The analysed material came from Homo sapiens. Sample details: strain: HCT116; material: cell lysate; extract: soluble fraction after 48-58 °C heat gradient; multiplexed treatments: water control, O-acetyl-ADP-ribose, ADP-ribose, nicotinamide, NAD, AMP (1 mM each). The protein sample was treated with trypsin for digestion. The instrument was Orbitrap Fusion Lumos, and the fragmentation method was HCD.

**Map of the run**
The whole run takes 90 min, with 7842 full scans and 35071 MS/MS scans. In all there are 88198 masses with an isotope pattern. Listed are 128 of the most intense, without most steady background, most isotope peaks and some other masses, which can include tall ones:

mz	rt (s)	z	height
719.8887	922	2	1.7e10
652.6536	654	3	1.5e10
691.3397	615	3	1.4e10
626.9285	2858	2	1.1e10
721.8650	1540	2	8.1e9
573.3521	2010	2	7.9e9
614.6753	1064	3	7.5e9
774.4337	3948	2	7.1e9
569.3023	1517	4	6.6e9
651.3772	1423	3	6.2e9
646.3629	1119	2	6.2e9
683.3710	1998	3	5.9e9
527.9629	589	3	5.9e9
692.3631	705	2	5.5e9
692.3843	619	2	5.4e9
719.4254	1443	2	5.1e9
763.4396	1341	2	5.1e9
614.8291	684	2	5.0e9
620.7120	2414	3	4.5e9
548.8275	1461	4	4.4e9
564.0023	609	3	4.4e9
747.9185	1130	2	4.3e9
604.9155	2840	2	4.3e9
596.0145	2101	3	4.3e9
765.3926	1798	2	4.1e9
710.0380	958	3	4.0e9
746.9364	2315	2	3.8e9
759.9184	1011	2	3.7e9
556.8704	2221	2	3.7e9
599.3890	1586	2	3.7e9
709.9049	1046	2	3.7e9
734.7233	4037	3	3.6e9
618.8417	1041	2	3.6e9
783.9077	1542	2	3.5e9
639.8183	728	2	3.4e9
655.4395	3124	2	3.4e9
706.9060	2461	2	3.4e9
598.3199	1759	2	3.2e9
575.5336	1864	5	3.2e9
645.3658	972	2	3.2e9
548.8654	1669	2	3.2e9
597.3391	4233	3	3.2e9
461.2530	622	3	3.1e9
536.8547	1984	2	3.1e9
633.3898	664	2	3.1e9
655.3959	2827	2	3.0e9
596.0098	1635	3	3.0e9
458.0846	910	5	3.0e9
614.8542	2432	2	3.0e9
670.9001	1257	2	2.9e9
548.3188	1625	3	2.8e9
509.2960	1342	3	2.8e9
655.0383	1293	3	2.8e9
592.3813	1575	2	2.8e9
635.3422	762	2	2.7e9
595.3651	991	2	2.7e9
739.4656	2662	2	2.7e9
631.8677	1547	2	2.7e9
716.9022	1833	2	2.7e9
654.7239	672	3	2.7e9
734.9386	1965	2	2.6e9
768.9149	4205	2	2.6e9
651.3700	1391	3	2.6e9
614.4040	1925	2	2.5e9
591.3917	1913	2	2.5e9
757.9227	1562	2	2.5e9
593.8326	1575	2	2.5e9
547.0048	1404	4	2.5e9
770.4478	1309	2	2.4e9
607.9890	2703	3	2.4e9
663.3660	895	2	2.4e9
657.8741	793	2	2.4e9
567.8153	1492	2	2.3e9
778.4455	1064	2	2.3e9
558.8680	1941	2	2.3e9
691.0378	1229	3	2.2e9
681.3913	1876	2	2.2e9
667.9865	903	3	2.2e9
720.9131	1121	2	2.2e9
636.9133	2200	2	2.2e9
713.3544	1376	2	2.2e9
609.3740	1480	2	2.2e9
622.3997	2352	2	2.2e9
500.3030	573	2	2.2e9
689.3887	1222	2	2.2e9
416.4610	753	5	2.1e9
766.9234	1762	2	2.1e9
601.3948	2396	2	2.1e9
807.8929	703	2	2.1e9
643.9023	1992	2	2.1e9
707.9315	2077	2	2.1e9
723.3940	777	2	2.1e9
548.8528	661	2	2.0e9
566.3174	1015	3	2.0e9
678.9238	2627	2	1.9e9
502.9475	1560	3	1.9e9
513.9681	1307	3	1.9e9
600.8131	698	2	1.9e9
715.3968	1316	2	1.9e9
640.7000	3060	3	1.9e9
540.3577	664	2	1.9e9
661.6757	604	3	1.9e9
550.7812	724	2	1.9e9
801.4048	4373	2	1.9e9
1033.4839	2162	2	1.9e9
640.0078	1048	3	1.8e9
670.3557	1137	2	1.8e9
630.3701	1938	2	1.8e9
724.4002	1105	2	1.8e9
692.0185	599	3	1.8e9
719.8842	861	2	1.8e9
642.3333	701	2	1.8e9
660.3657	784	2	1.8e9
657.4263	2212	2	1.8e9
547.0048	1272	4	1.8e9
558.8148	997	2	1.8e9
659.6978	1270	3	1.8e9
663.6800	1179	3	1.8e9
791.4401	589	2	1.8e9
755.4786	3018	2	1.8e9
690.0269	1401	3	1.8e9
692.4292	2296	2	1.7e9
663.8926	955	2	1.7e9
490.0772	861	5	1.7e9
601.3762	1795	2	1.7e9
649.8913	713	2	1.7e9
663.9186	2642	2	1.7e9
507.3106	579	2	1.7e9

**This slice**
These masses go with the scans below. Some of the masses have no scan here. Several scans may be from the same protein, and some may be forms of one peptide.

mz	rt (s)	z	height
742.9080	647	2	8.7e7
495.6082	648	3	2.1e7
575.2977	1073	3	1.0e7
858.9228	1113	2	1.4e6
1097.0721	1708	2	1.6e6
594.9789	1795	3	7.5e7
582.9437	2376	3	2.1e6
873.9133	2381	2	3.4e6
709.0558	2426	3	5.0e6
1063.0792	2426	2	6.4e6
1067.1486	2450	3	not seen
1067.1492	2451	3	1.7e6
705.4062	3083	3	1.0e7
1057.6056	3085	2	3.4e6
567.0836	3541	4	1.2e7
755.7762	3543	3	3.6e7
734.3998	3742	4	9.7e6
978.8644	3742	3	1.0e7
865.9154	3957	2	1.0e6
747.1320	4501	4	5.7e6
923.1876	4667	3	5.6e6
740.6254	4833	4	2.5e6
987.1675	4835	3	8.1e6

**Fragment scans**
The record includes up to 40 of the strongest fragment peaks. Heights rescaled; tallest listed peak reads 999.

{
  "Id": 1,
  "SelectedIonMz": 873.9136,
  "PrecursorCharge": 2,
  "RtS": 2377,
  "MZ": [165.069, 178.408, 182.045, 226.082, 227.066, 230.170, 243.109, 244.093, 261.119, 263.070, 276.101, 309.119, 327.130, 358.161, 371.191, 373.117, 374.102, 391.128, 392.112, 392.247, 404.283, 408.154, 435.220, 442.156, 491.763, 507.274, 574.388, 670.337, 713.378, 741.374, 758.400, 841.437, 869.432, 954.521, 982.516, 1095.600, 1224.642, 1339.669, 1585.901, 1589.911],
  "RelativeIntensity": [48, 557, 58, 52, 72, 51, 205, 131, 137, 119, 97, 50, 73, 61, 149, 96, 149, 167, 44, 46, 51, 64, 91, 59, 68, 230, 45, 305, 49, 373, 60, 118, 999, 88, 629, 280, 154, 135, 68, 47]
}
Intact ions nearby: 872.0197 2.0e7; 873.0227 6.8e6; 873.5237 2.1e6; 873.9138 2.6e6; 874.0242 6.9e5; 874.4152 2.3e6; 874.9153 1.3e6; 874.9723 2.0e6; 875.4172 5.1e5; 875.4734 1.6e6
Candidates, best first:
1) (tmtpro)-SDYAQLLEDM(ox)QN (99%)
Source protein: V-type proton ATPase catalytic subunit A (ATP6V1A, P38606)
What each peak is:
243.109: y(2)-H2O+
244.093: y(2)-NH3+
261.119: y(2)+
263.070: internal DM(ox)
276.101: internal M(ox)Q
358.161: internal LED
374.102: internal EDM(ox)-H2O
391.128: y(3)-NH3+
392.112: internal EDM(ox)
392.247: b(1)+
408.154: y(3)+
507.274: b(2)+
670.337: b(3)+
713.378: a(4)+
741.374: b(4)+
841.437: a(5)+
869.432: b(5)+
954.521: a(6)+
982.516: b(6)+
1095.600: b(7)+
1224.642: b(8)+
1339.669: b(9)+

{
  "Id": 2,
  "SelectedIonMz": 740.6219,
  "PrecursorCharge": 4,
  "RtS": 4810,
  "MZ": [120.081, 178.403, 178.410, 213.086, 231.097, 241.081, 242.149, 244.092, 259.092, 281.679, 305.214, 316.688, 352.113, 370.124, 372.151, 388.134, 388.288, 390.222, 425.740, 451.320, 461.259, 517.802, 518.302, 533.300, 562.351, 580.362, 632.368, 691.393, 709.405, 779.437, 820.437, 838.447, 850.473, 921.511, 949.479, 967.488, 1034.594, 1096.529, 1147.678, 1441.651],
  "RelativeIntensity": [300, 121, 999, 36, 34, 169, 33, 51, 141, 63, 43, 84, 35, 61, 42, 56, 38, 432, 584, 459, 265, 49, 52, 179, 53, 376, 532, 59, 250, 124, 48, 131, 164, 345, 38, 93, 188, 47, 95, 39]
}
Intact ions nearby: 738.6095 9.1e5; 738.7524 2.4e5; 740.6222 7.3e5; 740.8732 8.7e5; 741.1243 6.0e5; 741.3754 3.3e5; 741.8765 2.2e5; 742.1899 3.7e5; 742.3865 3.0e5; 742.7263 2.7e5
Candidates, best first:
1) (tmtpro)-GGNVFAALIQDQSEEEEEEEK(tmtpro) (99%)
Source protein: ATP-binding cassette sub-family F member 1 (ABCF1, Q8NE71)
What each peak is:
120.081: imm F
231.097: internal EE-CO
241.081: internal EE-H2O
242.149: internal IQ
244.092: internal QD
259.092: internal EE
281.679: y(2)-H2O++
305.214: tag ion
370.124: internal EEE-H2O
372.151: internal QDQ
388.134: internal EEE
451.320: y(1)+
533.300: b(3)+
562.351: y(2)-H2O+
580.362: y(2)+
632.368: b(4)+
691.393: y(3)-H2O+
709.405: y(3)+
779.437: b(5)+
820.437: y(4)-H2O+
838.447: y(4)+
850.473: b(6)+
921.511: b(7)+
949.479: y(5)-H2O+
967.488: y(5)+
1034.594: b(8)+
1096.529: y(6)+
1147.678: b(9)+
1441.651: y(9)+

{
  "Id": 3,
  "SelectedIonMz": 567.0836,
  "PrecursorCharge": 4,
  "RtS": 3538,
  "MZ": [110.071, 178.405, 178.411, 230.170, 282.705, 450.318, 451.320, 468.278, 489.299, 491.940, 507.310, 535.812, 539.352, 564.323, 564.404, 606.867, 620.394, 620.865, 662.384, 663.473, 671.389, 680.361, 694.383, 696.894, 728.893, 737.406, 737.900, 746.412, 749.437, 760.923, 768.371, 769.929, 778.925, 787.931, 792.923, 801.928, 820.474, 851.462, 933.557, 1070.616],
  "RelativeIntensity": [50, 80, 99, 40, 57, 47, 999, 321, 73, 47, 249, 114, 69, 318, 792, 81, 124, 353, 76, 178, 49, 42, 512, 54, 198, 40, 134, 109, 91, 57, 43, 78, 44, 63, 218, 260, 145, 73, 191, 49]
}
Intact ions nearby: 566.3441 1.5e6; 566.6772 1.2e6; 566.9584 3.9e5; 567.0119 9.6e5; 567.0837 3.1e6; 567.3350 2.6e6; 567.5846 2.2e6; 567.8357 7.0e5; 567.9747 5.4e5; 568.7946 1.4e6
Candidates, best first:
1) (tmtpro)-TTIEAIHGLM(ox)SQVIK(tmtpro) (99%)
Source protein: COP9 signalosome complex subunit 5 (COPS5, Q92905)
What each peak is:
110.071: imm H
282.705: y(2)++
451.320: y(1)+
489.299: b(2)-H2O+
507.310: b(2)+
535.812: b(7)++
564.323: b(8)++
564.404: y(2)+
620.394: b(3)+
620.865: b(9)++
663.473: y(3)+
694.383: b(10)++
728.893: b(11)-H2O++
737.900: b(11)++
749.437: b(4)+
792.923: b(12)-H2O++
801.928: b(12)++
820.474: b(5)+
851.462: b(13)++
933.557: b(6)+
1070.616: b(7)+

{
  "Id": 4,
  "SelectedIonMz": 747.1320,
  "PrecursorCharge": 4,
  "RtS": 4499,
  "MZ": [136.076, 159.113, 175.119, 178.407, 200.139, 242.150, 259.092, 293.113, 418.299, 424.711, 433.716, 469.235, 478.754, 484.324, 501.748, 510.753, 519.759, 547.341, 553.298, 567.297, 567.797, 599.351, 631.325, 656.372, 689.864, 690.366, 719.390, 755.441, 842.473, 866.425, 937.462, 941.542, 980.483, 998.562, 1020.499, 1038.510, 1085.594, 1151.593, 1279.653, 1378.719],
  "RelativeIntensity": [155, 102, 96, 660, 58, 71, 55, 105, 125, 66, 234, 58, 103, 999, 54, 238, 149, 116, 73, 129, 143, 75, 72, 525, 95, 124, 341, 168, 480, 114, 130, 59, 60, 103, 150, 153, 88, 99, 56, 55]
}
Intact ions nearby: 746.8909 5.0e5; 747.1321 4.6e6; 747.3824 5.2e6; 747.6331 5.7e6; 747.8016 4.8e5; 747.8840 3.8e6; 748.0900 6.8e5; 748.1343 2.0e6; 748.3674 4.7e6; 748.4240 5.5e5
Candidates, best first:
1) (tmtpro)-LEGDM(ox)ATIQVYEETSGVSVGDPVLR (99%)
Source protein: V-type proton ATPase catalytic subunit A (ATP6V1A, P38606)
What each peak is:
136.076: imm Y
175.119: y(1)+
242.150: internal IQ
259.092: internal EE
293.113: internal YE
418.299: b(1)+
484.324: y(4)+
547.341: b(2)+
599.351: y(5)+
656.372: y(6)+
719.390: b(4)+
755.441: y(7)+
842.473: y(8)+
866.425: b(5)+
937.462: b(6)+
941.542: y(9)+
998.562: y(10)+
1020.499: b(7)-H2O+
1038.510: b(7)+
1085.594: y(11)+
1151.593: b(8)+
1279.653: b(9)+
1378.719: b(10)+

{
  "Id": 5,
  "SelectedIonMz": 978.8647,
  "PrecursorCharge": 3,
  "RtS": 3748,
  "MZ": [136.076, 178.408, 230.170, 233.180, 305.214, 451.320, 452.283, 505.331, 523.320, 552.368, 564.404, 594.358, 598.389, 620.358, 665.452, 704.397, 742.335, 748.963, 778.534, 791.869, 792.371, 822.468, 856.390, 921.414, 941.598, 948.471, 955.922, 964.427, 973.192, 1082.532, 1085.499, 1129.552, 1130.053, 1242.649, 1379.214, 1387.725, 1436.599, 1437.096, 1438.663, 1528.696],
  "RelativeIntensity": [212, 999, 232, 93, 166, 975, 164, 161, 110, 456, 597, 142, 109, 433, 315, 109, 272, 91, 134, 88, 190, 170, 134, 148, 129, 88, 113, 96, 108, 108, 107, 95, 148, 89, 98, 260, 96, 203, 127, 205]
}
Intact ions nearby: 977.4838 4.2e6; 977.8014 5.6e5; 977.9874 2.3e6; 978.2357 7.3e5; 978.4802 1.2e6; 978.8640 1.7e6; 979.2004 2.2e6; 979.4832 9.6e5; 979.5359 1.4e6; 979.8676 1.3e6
Candidates, best first:
1) (tmtpro)-FAALDNEEEDK(tmtpro)EEEIIK(tmtpro) (99%)
Source protein: ATP-binding cassette sub-family F member 1 (ABCF1, Q8NE71)
What each peak is:
305.214: tag ion
451.320: y(1)+
452.283: b(1)+
523.320: b(2)+
564.404: y(2)+
594.358: b(3)+
748.963: y(7)++
822.468: b(5)+
973.192: parent-NH3+++
1129.552: b(14)++
1130.053: b(14)++ 13C
1438.663: b(10)+

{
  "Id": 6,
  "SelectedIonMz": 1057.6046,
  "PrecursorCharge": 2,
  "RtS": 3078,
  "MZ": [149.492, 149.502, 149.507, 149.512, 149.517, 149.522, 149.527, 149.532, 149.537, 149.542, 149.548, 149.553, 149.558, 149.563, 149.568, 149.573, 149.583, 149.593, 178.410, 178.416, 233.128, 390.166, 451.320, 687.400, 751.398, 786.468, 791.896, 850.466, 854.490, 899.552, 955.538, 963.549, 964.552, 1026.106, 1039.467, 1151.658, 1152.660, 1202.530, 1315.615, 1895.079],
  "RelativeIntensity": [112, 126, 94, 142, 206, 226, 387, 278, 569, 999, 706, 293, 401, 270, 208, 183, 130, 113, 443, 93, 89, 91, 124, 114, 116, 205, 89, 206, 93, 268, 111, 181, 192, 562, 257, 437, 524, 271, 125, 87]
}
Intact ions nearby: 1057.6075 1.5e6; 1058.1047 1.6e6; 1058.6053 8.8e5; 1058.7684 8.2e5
Candidates, best first:
1) (tmtpro)-M(ox)GLEVIPVTSTTNK(tmtpro) (90%)
Source protein: Pre-mRNA 3'-end-processing factor FIP1 (FIP1L1, Q6UN15)
What each peak is:
451.320: y(1)+
687.400: b(4)-CH4SO+
751.398: b(4)+
786.468: b(5)-CH4SO+
850.466: b(5)+
854.490: y(5)+
899.552: b(6)-CH4SO+
955.538: y(6)+
963.549: b(6)+
964.552: b(6)+ 13C
1151.658: y(8)+
1152.660: y(8)+ 13C

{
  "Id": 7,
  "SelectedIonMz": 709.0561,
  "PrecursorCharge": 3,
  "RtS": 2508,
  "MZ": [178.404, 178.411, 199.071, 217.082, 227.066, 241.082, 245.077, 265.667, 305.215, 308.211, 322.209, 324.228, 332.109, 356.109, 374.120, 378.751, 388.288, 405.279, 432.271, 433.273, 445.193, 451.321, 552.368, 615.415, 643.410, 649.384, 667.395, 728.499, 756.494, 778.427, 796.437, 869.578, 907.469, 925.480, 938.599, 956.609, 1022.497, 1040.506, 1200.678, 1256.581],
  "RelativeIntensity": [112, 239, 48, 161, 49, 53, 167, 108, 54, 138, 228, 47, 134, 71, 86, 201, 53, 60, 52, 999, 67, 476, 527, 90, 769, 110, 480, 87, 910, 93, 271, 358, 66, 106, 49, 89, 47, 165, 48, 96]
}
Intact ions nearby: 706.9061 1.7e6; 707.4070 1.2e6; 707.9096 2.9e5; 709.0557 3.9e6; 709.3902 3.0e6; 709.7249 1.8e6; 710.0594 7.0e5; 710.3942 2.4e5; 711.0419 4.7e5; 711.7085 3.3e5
Candidates, best first:
1) (tmtpro)-QPLLLSEDEEDTK(tmtpro) (99%)
Source protein: Eukaryotic translation initiation factor 3 subunit C (EIF3C, Q99613) (or a close relative)
What each peak is:
199.071: internal SE-H2O
217.082: internal SE
227.066: internal ED-H2O
245.077: internal ED
305.215: tag ion
324.228: internal PLL
332.109: internal SED
356.109: internal EDE-H2O
374.120: internal EDE
405.279: a(1)+
433.273: b(1)+
445.193: internal LSED
451.321: y(1)+
552.368: y(2)+
615.415: a(3)+
643.410: b(3)+
649.384: y(3)-H2O+
667.395: y(3)+
728.499: a(4)+
756.494: b(4)+
778.427: y(4)-H2O+
796.437: y(4)+
869.578: b(5)+
907.469: y(5)-H2O+
925.480: y(5)+
938.599: b(6)-H2O+
956.609: b(6)+
1022.497: y(6)-H2O+
1040.506: y(6)+
1200.678: b(8)+
1256.581: y(8)+

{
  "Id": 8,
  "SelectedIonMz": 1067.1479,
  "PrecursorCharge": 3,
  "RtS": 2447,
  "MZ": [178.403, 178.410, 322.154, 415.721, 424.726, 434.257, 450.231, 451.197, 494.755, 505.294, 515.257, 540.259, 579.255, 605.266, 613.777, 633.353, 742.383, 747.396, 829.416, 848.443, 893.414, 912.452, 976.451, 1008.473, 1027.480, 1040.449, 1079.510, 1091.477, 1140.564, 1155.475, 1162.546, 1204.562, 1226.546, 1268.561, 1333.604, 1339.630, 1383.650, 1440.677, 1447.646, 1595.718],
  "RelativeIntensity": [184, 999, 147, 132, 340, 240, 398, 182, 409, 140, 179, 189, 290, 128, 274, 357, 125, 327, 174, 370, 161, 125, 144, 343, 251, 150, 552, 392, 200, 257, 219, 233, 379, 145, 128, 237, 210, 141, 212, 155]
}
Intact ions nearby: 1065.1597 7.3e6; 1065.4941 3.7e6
Candidates, best first:
1) (tmtpro)-EAQNTC(cam)AM(ox)LTTFNEIDM(diox)SNIQEMR (45%)
2) (tmtpro)-EAQNTC(cam)AM(ox)LTTFNEIDMSNIQEM(diox)R (40%)
Same sequence; the site is what is uncertain.
Source protein: Dihydrolipoyllysine-residue succinyltransferase component of 2-oxoglutarate dehydrogenase complex, mitochondrial (DLST, P36957)
What each peak is (top candidate):
434.257: b(1)+
505.294: b(2)+
633.353: b(3)+
747.396: b(4)+
848.443: b(5)+
1008.473: b(6)+
1040.449: y(8)+
1079.510: b(7)+
1155.475: y(9)+
1162.546: b(8)-CH4SO+
1226.546: b(8)+
1268.561: y(10)+
1339.630: b(9)+
1440.677: b(10)+

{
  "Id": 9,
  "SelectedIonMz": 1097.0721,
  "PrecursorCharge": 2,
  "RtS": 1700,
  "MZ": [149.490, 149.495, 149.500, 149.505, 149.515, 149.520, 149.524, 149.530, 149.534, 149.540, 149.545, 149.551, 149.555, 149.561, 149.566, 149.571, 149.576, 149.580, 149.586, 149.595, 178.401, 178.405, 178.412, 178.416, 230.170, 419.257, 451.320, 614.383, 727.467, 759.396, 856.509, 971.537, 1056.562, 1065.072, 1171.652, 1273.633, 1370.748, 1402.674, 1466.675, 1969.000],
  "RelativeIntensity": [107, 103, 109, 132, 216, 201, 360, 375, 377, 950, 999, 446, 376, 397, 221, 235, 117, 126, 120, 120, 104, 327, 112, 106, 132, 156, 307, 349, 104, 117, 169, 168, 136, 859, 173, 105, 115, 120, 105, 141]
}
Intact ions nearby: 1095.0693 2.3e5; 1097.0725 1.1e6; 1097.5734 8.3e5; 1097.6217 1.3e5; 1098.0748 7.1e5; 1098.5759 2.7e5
Candidates, best first:
1) (tmtpro)-NM(ox)QEAQSIDEIYK(tmtpro) (99%)
Source protein: COP9 signalosome complex subunit 5 (COPS5, Q92905)
What each peak is:
419.257: b(1)+
451.320: y(1)+
614.383: y(2)+
727.467: y(3)+
759.396: b(4)-CH4SO+
856.509: y(4)+
971.537: y(5)+
1065.072: parent-CH4SO++
1171.652: y(7)+
1273.633: b(9)-CH4SO+
1370.748: y(9)+
1402.674: b(10)-CH4SO+
1466.675: b(10)+

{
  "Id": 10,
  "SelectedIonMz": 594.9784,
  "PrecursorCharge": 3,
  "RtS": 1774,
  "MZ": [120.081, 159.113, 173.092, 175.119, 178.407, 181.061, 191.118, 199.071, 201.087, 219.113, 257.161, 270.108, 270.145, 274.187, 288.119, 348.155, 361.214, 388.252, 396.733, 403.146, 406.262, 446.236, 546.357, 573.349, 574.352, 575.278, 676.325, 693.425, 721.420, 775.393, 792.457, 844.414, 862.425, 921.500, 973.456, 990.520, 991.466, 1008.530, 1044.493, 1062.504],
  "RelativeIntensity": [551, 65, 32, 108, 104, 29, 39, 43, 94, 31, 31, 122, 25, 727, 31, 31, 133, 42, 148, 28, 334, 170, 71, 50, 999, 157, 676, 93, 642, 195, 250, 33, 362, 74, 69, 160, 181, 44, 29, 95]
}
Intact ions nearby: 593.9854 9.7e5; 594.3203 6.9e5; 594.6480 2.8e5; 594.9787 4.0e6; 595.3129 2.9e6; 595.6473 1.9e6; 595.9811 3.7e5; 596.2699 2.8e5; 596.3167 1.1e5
Candidates, best first:
1) (tmtpro)-TPAFAESVTEGDVR (99%)
Source protein: Dihydrolipoyllysine-residue succinyltransferase component of 2-oxoglutarate dehydrogenase complex, mitochondrial (DLST, P36957)
What each peak is:
120.081: imm F
173.092: internal AE-CO
175.119: y(1)+
191.118: internal AF-CO
201.087: internal AE
219.113: internal AF
257.161: y(2)-NH3+
270.108: internal AES-H2O
274.187: y(2)+
288.119: internal AES
348.155: internal FAE
403.146: internal TEGD
406.262: b(1)+
446.236: y(4)+
546.357: a(3)+
574.352: b(3)+
575.278: y(5)+
676.325: y(6)+
693.425: a(4)+
721.420: b(4)+
775.393: y(7)+
792.457: b(5)+
844.414: y(8)-H2O+
862.425: y(8)+
921.500: b(6)+
973.456: y(9)-H2O+
990.520: b(7)-H2O+
991.466: y(9)+
1008.530: b(7)+
1044.493: y(10)-H2O+
1062.504: y(10)+

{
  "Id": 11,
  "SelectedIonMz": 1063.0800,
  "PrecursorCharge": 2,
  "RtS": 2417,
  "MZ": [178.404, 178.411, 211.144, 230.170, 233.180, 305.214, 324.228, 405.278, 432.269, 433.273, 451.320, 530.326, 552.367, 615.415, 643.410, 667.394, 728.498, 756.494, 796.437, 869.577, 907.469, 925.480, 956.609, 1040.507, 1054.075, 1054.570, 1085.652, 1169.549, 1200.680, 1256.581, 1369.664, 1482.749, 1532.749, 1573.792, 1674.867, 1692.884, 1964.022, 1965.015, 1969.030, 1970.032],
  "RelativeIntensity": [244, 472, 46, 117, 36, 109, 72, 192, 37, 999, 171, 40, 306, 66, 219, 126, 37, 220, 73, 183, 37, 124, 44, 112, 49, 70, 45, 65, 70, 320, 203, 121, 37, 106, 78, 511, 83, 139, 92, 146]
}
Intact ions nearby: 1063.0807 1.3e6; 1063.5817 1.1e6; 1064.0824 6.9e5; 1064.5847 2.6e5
Same neutral mass as scan 7, in a different charge state, but 2 min earlier. Shared peaks include that scan's b(8)+, y(1)+, y(2)+, y(3)+, y(4)+, y(5)+, y(6)+ and y(8)+.
Candidates, best first:
1) (tmtpro)-QPLLLSEDEEDTK(tmtpro) (99%)
Source protein: Eukaryotic translation initiation factor 3 subunit C (EIF3C, Q99613) (or a close relative)
What each peak is:
211.144: internal PL
305.214: tag ion
324.228: internal PLL
405.278: a(1)+
433.273: b(1)+
451.320: y(1)+
530.326: b(2)+
552.367: y(2)+
615.415: a(3)+
643.410: b(3)+
667.394: y(3)+
728.498: a(4)+
756.494: b(4)+
796.437: y(4)+
869.577: b(5)+
907.469: y(5)-H2O+
925.480: y(5)+
956.609: b(6)+
1040.507: y(6)+
1054.075: parent-H2O++
1054.570: parent-NH3++
1085.652: b(7)+
1169.549: y(7)+
1200.680: b(8)+
1256.581: y(8)+
1369.664: y(9)+
1482.749: y(10)+
1573.792: b(11)+
1692.884: y(12)+

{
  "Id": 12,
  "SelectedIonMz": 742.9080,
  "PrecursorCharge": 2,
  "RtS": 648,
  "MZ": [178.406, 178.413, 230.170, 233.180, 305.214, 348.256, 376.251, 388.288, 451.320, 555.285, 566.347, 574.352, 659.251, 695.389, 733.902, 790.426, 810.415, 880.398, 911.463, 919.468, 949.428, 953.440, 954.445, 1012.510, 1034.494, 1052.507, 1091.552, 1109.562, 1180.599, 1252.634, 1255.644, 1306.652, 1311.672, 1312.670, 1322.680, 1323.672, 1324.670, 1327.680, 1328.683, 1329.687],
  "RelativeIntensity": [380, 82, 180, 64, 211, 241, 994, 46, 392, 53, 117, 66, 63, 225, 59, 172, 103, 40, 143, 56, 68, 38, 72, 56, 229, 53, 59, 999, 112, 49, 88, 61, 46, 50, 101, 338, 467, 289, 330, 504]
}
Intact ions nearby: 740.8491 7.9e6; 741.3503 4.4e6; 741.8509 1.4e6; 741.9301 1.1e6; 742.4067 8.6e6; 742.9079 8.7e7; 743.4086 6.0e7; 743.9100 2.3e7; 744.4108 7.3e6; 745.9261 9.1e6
Candidates, best first:
1) (tmtpro)-APTTDEDK(tmtpro) (99%)
Source protein: Eukaryotic translation initiation factor 3 subunit C (EIF3C, Q99613) (or a close relative)
What each peak is:
305.214: tag ion
348.256: a(1)+
376.251: b(1)+
451.320: y(1)+
555.285: y(7)++
566.347: y(2)+
574.352: b(3)+
659.251: internal PTTDED
695.389: y(3)+
733.902: parent-H2O++
790.426: b(5)+
810.415: y(4)+
911.463: y(5)+
919.468: b(6)+
1012.510: y(6)+
1034.494: b(7)+
1091.552: y(7)-H2O+
1109.562: y(7)+

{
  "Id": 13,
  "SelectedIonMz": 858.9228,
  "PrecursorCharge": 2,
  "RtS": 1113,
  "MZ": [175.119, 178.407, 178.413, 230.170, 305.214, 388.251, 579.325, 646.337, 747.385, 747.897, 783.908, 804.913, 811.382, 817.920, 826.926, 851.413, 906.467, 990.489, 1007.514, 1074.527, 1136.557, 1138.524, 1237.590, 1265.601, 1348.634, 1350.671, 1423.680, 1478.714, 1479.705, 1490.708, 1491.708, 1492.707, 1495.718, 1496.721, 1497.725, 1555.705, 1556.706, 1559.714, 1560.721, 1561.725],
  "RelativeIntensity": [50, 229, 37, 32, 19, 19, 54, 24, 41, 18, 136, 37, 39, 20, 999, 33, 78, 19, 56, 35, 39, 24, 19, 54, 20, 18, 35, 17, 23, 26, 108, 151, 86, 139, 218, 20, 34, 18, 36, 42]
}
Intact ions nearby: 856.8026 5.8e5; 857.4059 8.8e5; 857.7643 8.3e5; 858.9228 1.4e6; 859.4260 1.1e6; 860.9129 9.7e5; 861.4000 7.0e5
Candidates, best first:
1) (tmtpro)-M(ox)EETPTEYLQR (90%)
Source protein: ATP-binding cassette sub-family F member 1 (ABCF1, Q8NE71)
What each peak is:
175.119: y(1)+
305.214: tag ion
579.325: y(4)+
646.337: b(3)-CH4SO+
747.385: b(4)-CH4SO+
811.382: b(4)+
826.926: parent-CH4SO++
906.467: y(7)+
990.489: y(8)-NH3+
1007.514: y(8)+
1074.527: b(7)-CH4SO+
1136.557: y(9)+
1138.524: b(7)+
1237.590: b(8)-CH4SO+
1265.601: y(10)+
1350.671: b(9)-CH4SO+

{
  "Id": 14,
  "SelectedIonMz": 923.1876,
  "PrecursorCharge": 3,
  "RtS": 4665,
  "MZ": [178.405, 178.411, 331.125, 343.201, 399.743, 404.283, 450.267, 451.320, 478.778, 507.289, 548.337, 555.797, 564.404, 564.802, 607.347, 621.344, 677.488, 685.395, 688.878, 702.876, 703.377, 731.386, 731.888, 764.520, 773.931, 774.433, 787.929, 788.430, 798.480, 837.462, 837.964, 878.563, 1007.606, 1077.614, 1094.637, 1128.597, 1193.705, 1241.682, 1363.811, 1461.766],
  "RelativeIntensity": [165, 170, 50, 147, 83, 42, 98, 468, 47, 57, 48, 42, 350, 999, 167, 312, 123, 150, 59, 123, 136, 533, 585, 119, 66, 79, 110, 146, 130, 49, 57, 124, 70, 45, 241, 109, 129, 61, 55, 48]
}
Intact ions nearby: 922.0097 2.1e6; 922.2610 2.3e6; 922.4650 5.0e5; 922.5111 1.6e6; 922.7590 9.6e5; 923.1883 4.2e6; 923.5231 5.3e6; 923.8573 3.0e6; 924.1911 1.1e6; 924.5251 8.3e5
Candidates, best first:
1) (tmtpro)-VGSHITGGDIYGIVSENSLIK(tmtpro) (99%)
Source protein: V-type proton ATPase catalytic subunit A (ATP6V1A, P38606)
What each peak is:
331.125: internal SEN
343.201: b(4)++
399.743: b(5)++
404.283: b(1)+
450.267: b(6)++
451.320: y(1)+
478.778: b(7)++
507.289: b(8)++
548.337: b(3)+
555.797: b(9)-H2O++
564.404: y(2)+
564.802: b(9)++
621.344: b(10)++
677.488: y(3)+
685.395: b(4)+
702.876: b(11)++
703.377: b(11)++ 13C
731.386: b(12)++
731.888: b(12)++ 13C
764.520: y(4)+
787.929: b(13)++
788.430: b(13)++ 13C
798.480: b(5)+
837.462: b(14)++
837.964: b(14)++ 13C
878.563: y(5)+
1007.606: y(6)+
1077.614: y(7)-NH3+
1094.637: y(7)+
1128.597: b(9)+
1193.705: y(8)+
1241.682: b(10)+
1363.811: y(10)+
1461.766: b(12)+

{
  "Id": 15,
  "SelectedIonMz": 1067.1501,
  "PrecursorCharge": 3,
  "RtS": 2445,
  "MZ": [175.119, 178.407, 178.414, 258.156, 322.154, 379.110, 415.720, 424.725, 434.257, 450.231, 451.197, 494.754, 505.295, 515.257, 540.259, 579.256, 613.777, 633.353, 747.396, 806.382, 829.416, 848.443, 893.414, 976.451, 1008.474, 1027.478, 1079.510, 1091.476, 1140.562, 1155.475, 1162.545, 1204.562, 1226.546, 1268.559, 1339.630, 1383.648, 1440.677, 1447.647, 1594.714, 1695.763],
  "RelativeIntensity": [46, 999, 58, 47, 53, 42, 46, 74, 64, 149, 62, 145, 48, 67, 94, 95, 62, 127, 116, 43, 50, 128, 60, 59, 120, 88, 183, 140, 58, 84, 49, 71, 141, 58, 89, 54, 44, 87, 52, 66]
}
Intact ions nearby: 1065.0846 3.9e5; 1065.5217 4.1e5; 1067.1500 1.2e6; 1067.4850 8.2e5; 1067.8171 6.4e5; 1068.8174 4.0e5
Candidates, best first:
1) (tmtpro)-EAQNTC(cam)AM(ox)LTTFNEIDM(diox)SNIQEMR (55%)
2) (tmtpro)-EAQNTC(cam)AM(ox)LTTFNEIDMSNIQEM(diox)R (30%)
Same sequence; the site is what is uncertain.
Source protein: Dihydrolipoyllysine-residue succinyltransferase component of 2-oxoglutarate dehydrogenase complex, mitochondrial (DLST, P36957), if the peptide is right
What each peak is (top candidate):
175.119: y(1)+
379.110: internal C(cam)AM(ox)
434.257: b(1)+
505.295: b(2)+
633.353: b(3)+
747.396: b(4)+
848.443: b(5)+
1008.474: b(6)+
1079.510: b(7)+
1155.475: y(9)+
1162.545: b(8)-CH4SO+
1226.546: b(8)+
1268.559: y(10)+
1339.630: b(9)+
1440.677: b(10)+

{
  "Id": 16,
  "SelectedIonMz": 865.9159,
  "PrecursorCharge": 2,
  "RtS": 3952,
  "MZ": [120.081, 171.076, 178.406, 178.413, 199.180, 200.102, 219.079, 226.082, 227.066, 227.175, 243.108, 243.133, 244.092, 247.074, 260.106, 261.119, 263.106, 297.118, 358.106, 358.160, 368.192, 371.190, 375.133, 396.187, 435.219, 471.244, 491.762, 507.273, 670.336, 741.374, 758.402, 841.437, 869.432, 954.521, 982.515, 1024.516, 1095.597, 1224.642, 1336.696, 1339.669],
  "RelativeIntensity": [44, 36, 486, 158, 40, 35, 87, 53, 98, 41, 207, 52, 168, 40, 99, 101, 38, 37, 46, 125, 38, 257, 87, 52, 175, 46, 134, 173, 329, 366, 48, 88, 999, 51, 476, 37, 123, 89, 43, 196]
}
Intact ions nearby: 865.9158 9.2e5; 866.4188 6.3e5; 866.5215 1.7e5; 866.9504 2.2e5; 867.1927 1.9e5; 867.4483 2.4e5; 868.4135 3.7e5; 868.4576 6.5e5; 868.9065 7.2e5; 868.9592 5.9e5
Compared with scan 1, the neutral mass is about 16.00 Da lighter. Shared peaks include that scan's b(3)+, b(4)+, b(5)+, b(6)+, b(7)+, b(8)+, b(9)+ and y(2)+.
Candidates, best first:
1) (tmtpro)-SDYAQLLEDMQN (99%)
Source protein: V-type proton ATPase catalytic subunit A (ATP6V1A, P38606)
What each peak is:
199.180: internal LL-CO
200.102: internal AQ
219.079: internal DM-CO
227.175: internal LL
243.108: y(2)-H2O+
243.133: internal LE
244.092: y(2)-NH3+
247.074: internal DM
260.106: internal MQ
261.119: y(2)+
358.160: internal LED
375.133: y(3)-NH3+
471.244: internal LLED
507.273: b(2)+
670.336: b(3)+
741.374: b(4)+
841.437: a(5)+
869.432: b(5)+
954.521: a(6)+
982.515: b(6)+
1095.597: b(7)+
1224.642: b(8)+
1339.669: b(9)+

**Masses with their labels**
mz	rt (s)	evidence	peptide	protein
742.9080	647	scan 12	(tmtpro)-APTTDEDK(tmtpro)	EIF3C (or a close relative)
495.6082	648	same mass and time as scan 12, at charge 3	(tmtpro)-APTTDEDK(tmtpro)	EIF3C (or a close relative)
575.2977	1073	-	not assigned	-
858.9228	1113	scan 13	(tmtpro)-M(ox)EETPTEYLQR	ABCF1
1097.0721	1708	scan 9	(tmtpro)-NM(ox)QEAQSIDEIYK(tmtpro)	COPS5
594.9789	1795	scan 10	(tmtpro)-TPAFAESVTEGDVR	DLST
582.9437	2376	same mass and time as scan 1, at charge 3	(tmtpro)-SDYAQLLEDM(ox)QN	ATP6V1A
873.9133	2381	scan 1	(tmtpro)-SDYAQLLEDM(ox)QN	ATP6V1A
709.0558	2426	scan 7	(tmtpro)-QPLLLSEDEEDTK(tmtpro)	EIF3C (or a close relative)
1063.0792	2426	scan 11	(tmtpro)-QPLLLSEDEEDTK(tmtpro)	EIF3C (or a close relative)
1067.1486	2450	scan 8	(tmtpro)-EAQNTC(cam)AM(ox)LTTFNEIDM(diox)SNIQEMR (site uncertain)	DLST
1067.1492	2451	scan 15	(tmtpro)-EAQNTC(cam)AM(ox)LTTFNEIDM(diox)SNIQEMR (uncertain)	DLST, if the peptide is right
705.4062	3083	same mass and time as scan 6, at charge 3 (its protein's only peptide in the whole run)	(tmtpro)-M(ox)GLEVIPVTSTTNK(tmtpro)	FIP1L1 (rests on one peptide)
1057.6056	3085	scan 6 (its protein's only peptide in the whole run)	(tmtpro)-M(ox)GLEVIPVTSTTNK(tmtpro)	FIP1L1 (rests on one peptide)
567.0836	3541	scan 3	(tmtpro)-TTIEAIHGLM(ox)SQVIK(tmtpro)	COPS5
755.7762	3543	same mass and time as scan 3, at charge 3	(tmtpro)-TTIEAIHGLM(ox)SQVIK(tmtpro)	COPS5
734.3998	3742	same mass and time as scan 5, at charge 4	(tmtpro)-FAALDNEEEDK(tmtpro)EEEIIK(tmtpro)	ABCF1
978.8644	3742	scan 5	(tmtpro)-FAALDNEEEDK(tmtpro)EEEIIK(tmtpro)	ABCF1
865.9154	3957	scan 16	(tmtpro)-SDYAQLLEDMQN	ATP6V1A
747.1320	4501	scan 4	(tmtpro)-LEGDM(ox)ATIQVYEETSGVSVGDPVLR	ATP6V1A
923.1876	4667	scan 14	(tmtpro)-VGSHITGGDIYGIVSENSLIK(tmtpro)	ATP6V1A
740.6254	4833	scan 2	(tmtpro)-GGNVFAALIQDQSEEEEEEEK(tmtpro)	ABCF1
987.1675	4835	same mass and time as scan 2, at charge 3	(tmtpro)-GGNVFAALIQDQSEEEEEEEK(tmtpro)	ABCF1

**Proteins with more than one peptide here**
- Scans 1, 4, 14 and 16: 3 peptides of V-type proton ATPase catalytic subunit A (ATP6V1A, P38606). These scans cover residues 57-81, 143-163 and 599-610 of its 617 residues.
- Scans 2, 5 and 13: 3 peptides of ATP-binding cassette sub-family F member 1 (ABCF1, Q8NE71). These scans cover residues 128-148, 193-209 and 703-713 of its 845 residues.
- Scans 3 and 9: 2 peptides of COP9 signalosome complex subunit 5 (COPS5, Q92905). These scans cover residues 18-30 and 310-324 of its 334 residues.
- Scans 7, 11 and 12: 2 peptides of Eukaryotic translation initiation factor 3 subunit C (EIF3C, Q99613). These scans cover residues 34-46 and 260-267 of its 913 residues. Each could also come from a close relative.
- Scans 8 and 10: 2 peptides of Dihydrolipoyllysine-residue succinyltransferase component of 2-oxoglutarate dehydrogenase complex, mitochondrial (DLST, P36957). These scans cover residues 75-88 and 240-263 of its 453 residues. Scan 15 may belong here too.